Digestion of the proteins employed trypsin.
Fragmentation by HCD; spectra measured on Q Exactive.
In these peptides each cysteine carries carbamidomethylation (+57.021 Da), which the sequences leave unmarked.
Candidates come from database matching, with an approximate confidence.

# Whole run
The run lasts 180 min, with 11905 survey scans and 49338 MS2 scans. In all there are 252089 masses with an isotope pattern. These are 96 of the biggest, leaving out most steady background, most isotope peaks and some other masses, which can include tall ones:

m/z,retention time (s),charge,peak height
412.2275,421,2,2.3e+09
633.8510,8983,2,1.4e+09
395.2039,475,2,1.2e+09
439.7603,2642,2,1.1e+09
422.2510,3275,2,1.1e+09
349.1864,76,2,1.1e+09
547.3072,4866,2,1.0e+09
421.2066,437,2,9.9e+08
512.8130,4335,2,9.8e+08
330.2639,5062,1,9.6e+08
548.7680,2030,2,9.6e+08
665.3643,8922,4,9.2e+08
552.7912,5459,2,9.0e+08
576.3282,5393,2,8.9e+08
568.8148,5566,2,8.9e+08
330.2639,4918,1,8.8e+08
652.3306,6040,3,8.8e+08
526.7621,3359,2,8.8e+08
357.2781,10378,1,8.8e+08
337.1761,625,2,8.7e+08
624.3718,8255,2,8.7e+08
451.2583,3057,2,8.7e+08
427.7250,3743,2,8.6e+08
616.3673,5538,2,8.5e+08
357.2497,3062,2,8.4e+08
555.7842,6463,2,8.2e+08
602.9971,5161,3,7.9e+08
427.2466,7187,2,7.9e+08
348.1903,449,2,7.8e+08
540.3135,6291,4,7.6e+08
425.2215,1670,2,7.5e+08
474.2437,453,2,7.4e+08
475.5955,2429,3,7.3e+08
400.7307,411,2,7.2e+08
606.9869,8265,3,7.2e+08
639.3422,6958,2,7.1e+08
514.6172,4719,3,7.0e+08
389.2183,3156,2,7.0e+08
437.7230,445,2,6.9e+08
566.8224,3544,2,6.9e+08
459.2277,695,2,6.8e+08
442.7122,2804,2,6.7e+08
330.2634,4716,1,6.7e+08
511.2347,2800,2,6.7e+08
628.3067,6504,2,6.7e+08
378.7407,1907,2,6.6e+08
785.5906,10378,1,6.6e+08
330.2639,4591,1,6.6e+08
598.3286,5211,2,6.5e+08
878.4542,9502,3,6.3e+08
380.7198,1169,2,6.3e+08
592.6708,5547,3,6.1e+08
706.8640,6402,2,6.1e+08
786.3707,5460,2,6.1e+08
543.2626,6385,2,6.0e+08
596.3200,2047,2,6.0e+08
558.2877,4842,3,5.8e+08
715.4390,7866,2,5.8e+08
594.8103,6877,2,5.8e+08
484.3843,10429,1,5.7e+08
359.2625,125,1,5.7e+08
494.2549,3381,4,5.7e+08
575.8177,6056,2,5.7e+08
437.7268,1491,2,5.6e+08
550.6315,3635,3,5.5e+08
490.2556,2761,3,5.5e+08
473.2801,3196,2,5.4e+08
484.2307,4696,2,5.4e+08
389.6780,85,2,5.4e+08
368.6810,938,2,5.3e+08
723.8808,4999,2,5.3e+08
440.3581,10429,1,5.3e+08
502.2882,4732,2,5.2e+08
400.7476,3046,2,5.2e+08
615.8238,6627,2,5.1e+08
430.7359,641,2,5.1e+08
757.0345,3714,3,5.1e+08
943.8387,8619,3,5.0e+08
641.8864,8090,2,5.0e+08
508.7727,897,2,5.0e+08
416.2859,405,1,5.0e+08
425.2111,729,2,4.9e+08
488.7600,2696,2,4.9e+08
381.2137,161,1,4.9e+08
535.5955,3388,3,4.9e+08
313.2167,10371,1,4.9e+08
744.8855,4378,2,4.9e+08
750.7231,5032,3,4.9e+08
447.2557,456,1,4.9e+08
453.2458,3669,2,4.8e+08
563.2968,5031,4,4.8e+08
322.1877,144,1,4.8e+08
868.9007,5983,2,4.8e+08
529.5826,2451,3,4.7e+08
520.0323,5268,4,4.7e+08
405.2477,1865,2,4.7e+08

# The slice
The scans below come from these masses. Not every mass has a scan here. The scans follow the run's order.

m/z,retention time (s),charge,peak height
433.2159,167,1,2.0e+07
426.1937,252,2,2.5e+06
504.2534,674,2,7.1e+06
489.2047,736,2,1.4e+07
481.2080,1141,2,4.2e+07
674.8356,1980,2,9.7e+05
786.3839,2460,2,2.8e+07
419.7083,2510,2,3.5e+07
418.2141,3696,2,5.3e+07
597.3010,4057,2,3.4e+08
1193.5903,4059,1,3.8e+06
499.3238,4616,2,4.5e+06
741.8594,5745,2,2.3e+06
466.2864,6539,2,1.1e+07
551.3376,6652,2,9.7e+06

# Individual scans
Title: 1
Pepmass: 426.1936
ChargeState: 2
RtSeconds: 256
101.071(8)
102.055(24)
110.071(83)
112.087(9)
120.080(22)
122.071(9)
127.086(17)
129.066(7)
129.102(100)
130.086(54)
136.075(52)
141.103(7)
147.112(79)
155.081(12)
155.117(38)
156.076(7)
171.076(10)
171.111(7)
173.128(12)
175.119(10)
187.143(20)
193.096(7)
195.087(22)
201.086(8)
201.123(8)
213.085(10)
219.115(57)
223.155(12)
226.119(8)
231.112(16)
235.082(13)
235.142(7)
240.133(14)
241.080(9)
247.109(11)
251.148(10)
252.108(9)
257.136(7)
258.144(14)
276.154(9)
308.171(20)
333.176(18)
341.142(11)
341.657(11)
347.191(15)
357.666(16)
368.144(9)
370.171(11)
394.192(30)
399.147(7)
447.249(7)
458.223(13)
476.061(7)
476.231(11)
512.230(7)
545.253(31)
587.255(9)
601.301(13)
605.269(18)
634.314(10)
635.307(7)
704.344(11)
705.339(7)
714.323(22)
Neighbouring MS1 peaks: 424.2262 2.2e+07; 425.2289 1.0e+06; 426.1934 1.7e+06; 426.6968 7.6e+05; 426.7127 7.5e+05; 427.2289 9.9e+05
Candidate: M(ox)VEEAEK 99%
Peak labels: y1-H2O 129.102 | y1 147.112 | a2 219.115 | y1-NH3 130.086 | parent-CH4SO++ 394.192 | immonium E 102.055 | y5 605.269 | y3 347.191 | y2-H2O 258.144 | y4-H2O 458.223 | b2 247.109 | y4 476.231 | y6 704.344 | y2 276.154 | b5-CH4SO 512.230

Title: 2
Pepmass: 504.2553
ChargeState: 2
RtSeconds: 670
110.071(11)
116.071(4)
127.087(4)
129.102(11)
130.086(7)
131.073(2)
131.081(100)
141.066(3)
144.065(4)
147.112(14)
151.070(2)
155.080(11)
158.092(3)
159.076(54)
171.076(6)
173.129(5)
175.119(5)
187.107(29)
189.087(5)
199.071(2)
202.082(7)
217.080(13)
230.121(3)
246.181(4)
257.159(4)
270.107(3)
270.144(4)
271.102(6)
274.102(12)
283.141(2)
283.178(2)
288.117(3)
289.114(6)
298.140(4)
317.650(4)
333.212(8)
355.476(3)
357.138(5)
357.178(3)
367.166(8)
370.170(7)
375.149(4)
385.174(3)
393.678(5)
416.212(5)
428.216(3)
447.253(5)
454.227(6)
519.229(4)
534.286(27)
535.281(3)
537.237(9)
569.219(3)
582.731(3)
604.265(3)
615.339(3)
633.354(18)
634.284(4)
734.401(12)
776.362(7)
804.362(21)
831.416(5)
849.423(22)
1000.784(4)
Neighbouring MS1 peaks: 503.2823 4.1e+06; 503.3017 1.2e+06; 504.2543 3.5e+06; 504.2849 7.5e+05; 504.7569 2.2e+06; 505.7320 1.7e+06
Candidate: SADTVSNSVK 99%
Peak labels: a2 131.081 | b2 159.076 | int VS 187.107 | y5 534.286 | y8 849.423 | y6 633.354 | y1 147.112 | int DT 217.080 | b3 274.102 | y7 734.401 | y1-H2O 129.102 | y3 333.212 | int SN 202.082 | y1-NH3 130.086 | int SNS-H2O 271.102 | int SNS 289.114 | y8-H2O++ 416.212 | b4-H2O 357.138 | y4 447.253 | int DT-CO 189.087 | y8-H2O 831.416 | b4 375.149 | y2 246.181 | y6-H2O 615.339 | int ADT 288.117 | b2-H2O 141.066 | int ADT-H2O 270.107 | int DT-H2O 199.071

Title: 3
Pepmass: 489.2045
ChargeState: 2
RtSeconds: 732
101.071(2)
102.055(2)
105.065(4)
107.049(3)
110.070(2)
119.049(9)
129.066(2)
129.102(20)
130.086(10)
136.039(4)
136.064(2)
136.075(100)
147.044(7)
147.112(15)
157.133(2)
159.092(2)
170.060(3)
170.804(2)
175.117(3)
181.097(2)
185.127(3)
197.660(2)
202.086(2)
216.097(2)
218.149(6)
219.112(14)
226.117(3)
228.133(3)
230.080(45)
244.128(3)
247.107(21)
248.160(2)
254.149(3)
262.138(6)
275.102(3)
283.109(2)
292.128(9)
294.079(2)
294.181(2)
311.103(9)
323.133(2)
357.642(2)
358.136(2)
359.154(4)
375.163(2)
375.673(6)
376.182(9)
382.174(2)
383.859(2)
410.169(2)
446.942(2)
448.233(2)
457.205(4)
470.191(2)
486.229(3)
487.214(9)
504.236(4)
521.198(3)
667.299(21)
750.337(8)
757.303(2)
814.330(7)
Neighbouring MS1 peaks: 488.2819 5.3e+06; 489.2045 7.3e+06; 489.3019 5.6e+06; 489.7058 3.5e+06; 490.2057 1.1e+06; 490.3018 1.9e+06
Candidate: YM(ox)YQNDK 99%
Peak labels: immonium Y 136.075 | b2-CH4SO 247.107 | y5 667.299 | y1-H2O 129.102 | y1 147.112 | y1-NH3 130.086 | y3 376.182 | y4-NH3 487.214 | int YQ 292.128 | b2 311.103 | y6-CH4SO 750.337 | y6 814.330 | y2 262.138 | y3-NH3 359.154 | parent-CH4SO++ 457.205 | y4 504.236 | int YQND 521.198 | y2-H2O 244.128 | y4-H2O 486.229 | int QND 358.136 | b3-CH4SO 410.169 | a2 283.109 | immonium Q 101.071

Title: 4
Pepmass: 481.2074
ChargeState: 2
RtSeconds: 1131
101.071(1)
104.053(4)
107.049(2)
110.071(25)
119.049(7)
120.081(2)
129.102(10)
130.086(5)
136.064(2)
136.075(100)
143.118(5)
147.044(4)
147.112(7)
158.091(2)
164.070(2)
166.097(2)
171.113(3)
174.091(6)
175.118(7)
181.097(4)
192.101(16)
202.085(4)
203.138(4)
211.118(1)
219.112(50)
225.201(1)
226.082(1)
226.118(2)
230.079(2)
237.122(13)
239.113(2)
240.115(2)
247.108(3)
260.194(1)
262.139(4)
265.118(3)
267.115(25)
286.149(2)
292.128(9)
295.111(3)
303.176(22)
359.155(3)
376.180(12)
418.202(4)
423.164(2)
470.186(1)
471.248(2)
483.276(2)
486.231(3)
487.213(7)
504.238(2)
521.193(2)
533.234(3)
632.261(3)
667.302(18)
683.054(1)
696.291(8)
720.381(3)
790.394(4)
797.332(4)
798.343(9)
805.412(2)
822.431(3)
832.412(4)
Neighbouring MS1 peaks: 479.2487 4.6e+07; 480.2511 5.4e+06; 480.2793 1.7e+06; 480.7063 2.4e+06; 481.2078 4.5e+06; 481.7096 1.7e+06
Against scan 3, this peptide measures about 15.99 Da lighter. Recurring here: that scan's y1, y2, y3, y4 and y5. Moved by the same mass: scan 3's b2 to 295.111, y6 to 798.343.
Candidate: YMYQNDK 99%
Peak labels: immonium Y 136.075 | a2 267.115 | y5 667.302 | y3 376.180 | y1-H2O 129.102 | y6 798.343 | int YQ 292.128 | y1 147.112 | y4-NH3 487.213 | y1-NH3 130.086 | y2 262.139 | immonium M 104.053 | b2 295.111 | y3-NH3 359.155 | y4-H2O 486.231 | y4 504.238 | int YQND 521.193 | immonium Q 101.071

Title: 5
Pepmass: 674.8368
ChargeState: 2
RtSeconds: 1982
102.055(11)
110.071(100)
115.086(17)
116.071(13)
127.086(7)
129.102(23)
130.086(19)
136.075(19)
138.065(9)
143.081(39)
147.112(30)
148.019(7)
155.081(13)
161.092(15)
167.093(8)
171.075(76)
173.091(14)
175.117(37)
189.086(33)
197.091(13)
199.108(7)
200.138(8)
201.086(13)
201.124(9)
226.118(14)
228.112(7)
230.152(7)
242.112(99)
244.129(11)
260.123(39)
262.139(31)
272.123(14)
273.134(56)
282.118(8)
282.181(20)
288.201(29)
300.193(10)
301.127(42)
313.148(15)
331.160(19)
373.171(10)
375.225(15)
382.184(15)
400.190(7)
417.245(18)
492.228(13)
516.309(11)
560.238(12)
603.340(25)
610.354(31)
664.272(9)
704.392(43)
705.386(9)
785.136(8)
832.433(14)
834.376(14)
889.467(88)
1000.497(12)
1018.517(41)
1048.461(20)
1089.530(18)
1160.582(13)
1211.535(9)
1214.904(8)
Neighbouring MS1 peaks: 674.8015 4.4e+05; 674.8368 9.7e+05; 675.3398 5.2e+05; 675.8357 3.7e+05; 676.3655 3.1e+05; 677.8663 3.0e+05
Candidate: STAAEGQTSVEIR 99%
Peak labels: b3-H2O 242.112 | y8 889.467 | b2-H2O 171.075 | y6 704.392 | y9 1018.517 | int AA 143.081 | b3 260.123 | y1 175.117 | b2 189.086 | y2 288.201 | y5 603.340 | b4 331.160 | y3 417.245 | y10 1089.530 | int AA-CO 115.086 | a2 161.092 | b4-H2O 313.148 | y7 832.433 | int AAE 272.123 | int TAA-H2O 226.118 | int TA 173.091 | y11 1160.582 | int AE 201.086 | int TA-H2O 155.081 | y9-H2O 1000.497 | int TAA 244.129 | y4 516.309 | immonium E 102.055 | int TAAE 373.171

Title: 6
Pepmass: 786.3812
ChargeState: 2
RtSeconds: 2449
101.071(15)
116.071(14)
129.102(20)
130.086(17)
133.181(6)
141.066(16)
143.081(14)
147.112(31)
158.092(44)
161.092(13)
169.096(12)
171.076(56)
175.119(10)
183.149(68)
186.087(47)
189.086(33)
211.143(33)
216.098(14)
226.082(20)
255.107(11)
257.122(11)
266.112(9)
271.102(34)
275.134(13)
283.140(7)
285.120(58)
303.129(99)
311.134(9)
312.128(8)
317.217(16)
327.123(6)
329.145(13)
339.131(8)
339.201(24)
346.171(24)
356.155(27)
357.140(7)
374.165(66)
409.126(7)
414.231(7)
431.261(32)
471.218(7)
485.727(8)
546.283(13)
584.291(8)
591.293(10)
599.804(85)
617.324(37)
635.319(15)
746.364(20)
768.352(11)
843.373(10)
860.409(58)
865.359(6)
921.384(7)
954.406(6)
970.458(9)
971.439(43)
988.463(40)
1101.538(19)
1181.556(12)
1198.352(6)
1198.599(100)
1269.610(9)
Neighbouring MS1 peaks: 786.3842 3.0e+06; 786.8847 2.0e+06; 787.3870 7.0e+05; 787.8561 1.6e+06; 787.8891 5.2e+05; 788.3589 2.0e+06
Candidate: STNAPIQNEADNGLK 99%
Peak labels: y11 1198.599 | b3 303.129 | y11++ 599.804 | int PI-CO 183.149 | b4 374.165 | y8 860.409 | b3-H2O 285.120 | b2-H2O 171.076 | int NA 186.087 | int NA-CO 158.092 | y9-NH3 971.439 | y9 988.463 | y6 617.324 | int PI 211.143 | b2 189.086 | y4 431.261 | y1 147.112 | b4-H2O 356.155 | int PIQ 339.201 | a4 346.171 | y1-H2O 129.102 | y7 746.364 | y10 1101.538 | y1-NH3 130.086 | y3 317.217 | immonium Q 101.071 | y12++ 635.319 | int TN 216.098 | a3 275.134 | a2 161.092 | y5 546.283 | int AP 169.096 | y11-NH3++ 591.293 | y8-NH3 843.373 | y9-H2O 970.458 | y9-H2O++ 485.727 | b4-NH3 357.140 | b5 471.218 | y4-NH3 414.231 | int NAP 283.140

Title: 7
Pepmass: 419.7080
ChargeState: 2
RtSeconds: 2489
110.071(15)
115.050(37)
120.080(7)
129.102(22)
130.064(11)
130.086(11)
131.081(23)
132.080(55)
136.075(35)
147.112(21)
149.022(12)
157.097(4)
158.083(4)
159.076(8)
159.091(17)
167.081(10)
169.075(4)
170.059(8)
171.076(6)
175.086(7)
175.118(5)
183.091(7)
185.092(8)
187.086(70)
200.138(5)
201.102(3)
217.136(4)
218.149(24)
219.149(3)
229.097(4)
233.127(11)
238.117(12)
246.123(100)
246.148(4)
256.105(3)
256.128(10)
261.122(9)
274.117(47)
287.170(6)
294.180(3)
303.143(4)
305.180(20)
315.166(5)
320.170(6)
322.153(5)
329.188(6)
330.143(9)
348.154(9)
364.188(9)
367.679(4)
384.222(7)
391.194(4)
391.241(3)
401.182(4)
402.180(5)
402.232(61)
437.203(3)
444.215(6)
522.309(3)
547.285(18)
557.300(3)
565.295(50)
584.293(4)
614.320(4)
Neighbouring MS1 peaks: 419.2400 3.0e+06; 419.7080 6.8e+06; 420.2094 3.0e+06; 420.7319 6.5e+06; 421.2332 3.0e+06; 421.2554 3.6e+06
Candidate: SWYPSAK 90%
Peak labels: a2 246.123 | y4 402.232 | y5 565.295 | b2 274.117 | immonium Y 136.075 | y2 218.149 | int SA-CO 131.081 | y1-H2O 129.102 | y1 147.112 | y3 305.180 | y5-H2O 547.285 | immonium W 159.091 | int PSA-H2O 238.117 | int YP-CO 233.127 | y1-NH3 130.086 | int PSA 256.128 | int PS-H2O 167.081 | int YP 261.122 | int YPS 348.154 | int YPS-H2O 330.143 | int SA 159.076 | int PS 185.092 | y4-H2O 384.222 | y3-H2O 287.170 | y2-H2O 200.138 | y6-NH3++ 367.679 | int PS-CO 157.097 | b2-H2O 256.105

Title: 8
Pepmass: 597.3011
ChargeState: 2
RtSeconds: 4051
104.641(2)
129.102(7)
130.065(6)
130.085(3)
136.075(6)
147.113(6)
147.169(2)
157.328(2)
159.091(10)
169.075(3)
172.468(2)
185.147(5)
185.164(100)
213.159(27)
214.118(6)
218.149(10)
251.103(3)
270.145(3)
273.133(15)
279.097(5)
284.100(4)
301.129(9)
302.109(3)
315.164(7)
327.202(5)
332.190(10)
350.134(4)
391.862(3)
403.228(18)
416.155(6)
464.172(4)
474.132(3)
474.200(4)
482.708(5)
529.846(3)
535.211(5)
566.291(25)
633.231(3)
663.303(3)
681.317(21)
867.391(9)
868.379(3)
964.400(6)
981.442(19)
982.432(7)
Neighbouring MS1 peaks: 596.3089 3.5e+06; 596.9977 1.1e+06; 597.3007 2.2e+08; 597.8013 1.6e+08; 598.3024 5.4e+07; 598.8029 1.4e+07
Candidate: LVNWDYANAK 99%
Peak labels: a2 185.164 | b2 213.159 | y5 566.291 | y6 681.317 | y8 981.442 | y4 403.228 | int NW-CO 273.133 | immonium W 159.091 | y2 218.149 | y3 332.190 | int NW 301.129 | y7 867.391 | y1-H2O 129.102 | y3-NH3 315.164 | int VN 214.118 | int NWD 416.155 | immonium Y 136.075 | y1 147.113 | b3 327.202 | int DY 279.097 | y8-NH3++ 482.708 | int DYAN 464.172 | int DYA 350.134 | y6-H2O 663.303 | int DY-CO 251.103 | y1-NH3 130.085

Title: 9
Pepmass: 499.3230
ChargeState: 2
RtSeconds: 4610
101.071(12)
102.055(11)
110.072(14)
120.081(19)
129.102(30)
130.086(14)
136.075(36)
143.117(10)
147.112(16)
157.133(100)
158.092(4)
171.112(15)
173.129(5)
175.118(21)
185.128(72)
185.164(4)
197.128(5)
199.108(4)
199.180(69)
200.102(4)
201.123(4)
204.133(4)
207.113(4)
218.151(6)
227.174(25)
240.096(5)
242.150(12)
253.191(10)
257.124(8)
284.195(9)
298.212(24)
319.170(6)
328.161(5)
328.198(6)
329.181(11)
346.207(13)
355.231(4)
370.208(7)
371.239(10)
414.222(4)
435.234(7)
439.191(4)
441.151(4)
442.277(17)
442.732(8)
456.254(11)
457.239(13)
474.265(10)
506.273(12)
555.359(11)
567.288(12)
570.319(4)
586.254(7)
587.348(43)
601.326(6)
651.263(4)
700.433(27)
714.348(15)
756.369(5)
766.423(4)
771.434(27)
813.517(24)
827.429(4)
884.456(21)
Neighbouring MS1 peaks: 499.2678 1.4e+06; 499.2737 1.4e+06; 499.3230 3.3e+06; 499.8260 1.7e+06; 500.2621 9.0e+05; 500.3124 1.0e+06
Candidate: ALLLLQQAK 99%
Peak labels: a2 157.133 | b2 185.128 | int LL-CO 199.180 | y5 587.348 | y1-H2O 129.102 | y6 700.433 | int LL 227.174 | y7 813.517 | b3 298.212 | y1 147.112 | y1-NH3 130.086 | y3 346.207 | y4-NH3 457.239 | int LQ 242.150 | immonium Q 101.071 | y4-H2O 456.254 | y3-NH3 329.181 | y4 474.265 | int QQ 257.124 | int LQQ 370.208 | y3-H2O 328.198 | y2 218.151 | int QQA 328.161 | y2-NH3 201.123 | int QA 200.102 | int LLQ 355.231 | y5-NH3 570.319

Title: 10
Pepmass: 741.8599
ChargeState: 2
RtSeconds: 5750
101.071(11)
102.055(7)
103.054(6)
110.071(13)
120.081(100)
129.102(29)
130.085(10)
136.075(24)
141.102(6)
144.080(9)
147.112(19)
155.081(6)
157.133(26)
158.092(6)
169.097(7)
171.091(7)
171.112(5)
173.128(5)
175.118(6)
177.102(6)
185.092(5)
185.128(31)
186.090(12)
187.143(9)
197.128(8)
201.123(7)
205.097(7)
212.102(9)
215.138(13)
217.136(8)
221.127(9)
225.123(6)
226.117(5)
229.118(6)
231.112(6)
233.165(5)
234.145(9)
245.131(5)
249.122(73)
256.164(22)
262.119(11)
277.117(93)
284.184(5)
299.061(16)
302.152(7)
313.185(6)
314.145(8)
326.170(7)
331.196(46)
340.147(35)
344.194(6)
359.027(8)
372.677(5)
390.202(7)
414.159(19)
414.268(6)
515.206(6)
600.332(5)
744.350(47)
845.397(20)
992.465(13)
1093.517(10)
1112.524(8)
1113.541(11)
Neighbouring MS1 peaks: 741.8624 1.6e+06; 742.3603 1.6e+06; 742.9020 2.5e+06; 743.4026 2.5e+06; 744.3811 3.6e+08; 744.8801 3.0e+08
Candidate: unknown

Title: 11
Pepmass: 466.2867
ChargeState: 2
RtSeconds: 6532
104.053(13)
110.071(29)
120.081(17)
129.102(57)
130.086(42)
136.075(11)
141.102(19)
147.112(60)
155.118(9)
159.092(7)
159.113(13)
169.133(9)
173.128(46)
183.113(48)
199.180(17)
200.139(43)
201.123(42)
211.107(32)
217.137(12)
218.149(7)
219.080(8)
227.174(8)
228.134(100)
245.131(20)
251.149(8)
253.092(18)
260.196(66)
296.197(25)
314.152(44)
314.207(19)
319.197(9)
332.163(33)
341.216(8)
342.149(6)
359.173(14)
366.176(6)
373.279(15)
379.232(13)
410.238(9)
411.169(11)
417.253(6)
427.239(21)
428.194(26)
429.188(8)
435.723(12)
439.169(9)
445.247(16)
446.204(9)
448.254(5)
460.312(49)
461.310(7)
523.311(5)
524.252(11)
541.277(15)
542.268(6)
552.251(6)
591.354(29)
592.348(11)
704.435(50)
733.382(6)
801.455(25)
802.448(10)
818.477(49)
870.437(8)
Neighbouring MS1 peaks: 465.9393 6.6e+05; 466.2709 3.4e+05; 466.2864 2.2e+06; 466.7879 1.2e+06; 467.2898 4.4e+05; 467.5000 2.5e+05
Candidate: INLMSIIK 99%
Peak labels: b2 228.134 | y2 260.196 | y1 147.112 | y1-H2O 129.102 | y6 704.435 | y7 818.477 | y4 460.312 | int SI-H2O 183.113 | int SI-CO 173.128 | int LMS-H2O 314.152 | a2 200.139 | int SI 201.123 | y1-NH3 130.086 | int LMS 332.163 | b2-NH3 211.107 | y5 591.354 | y7-NH3 801.455 | int SII-H2O 296.197 | int LM 245.131 | int SII 314.207 | int II-CO 199.180 | int LMSI 445.247 | b5-H2O 541.277 | y3 373.279 | int NLM 359.173 | immonium M 104.053 | int LM-CO 217.137 | int NLMS 446.204 | int II 227.174 | b3 341.216 | int MS 219.080 | b5-NH3 542.268

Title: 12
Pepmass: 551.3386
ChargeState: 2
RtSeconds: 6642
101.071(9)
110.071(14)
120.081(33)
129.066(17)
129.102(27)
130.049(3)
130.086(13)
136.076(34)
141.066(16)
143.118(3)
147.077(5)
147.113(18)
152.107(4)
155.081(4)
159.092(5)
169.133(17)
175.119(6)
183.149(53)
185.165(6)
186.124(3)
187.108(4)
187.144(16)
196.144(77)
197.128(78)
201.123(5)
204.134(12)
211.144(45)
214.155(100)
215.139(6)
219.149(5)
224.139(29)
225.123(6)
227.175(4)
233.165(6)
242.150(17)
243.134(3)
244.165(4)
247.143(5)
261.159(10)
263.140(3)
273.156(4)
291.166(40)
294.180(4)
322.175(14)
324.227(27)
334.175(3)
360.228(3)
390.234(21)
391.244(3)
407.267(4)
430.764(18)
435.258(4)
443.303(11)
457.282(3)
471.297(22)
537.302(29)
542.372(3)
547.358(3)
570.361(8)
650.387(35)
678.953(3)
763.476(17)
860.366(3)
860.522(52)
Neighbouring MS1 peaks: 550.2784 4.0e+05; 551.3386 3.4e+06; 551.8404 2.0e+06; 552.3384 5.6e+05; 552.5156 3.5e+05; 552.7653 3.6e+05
Candidate: QLPLLFVSGK 99%
Peak labels: a2 214.155 | int LP-CO 183.149 | y8 860.522 | int LP 211.144 | y3 291.166 | y6 650.387 | immonium F 120.081 | b2-H2O 224.139 | y5 537.302 | int LPL 324.227 | y1-H2O 129.102 | int PLLF 471.297 | y4 390.234 | y1 147.113 | y8++ 430.764 | y7 763.476 | b2 242.150 | b3-NH3 322.175 | y1-NH3 130.086 | y2 204.134 | int LF 261.159 | a1 101.071 | int PLLFV 570.361 | int LF-CO 233.165 | b2-NH3 225.123 | int FV-CO 219.149 | int FV 247.143 | int LL 227.175 | b4-NH3 435.258 | y3-H2O 273.156 | y2-NH3 187.108 | b5-H2O 547.358 | y2-H2O 186.124 | int LFV 360.228 | int FVS 334.175

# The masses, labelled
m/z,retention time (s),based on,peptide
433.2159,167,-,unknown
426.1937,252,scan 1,M(ox)VEEAEK
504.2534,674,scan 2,SADTVSNSVK
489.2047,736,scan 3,YM(ox)YQNDK
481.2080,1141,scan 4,YMYQNDK
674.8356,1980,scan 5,STAAEGQTSVEIR
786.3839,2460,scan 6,STNAPIQNEADNGLK
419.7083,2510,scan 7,SWYPSAK
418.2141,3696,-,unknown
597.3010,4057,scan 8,LVNWDYANAK
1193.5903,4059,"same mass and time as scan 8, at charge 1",LVNWDYANAK
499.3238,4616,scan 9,ALLLLQQAK
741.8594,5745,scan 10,unknown
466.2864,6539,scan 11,INLMSIIK
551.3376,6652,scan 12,QLPLLFVSGK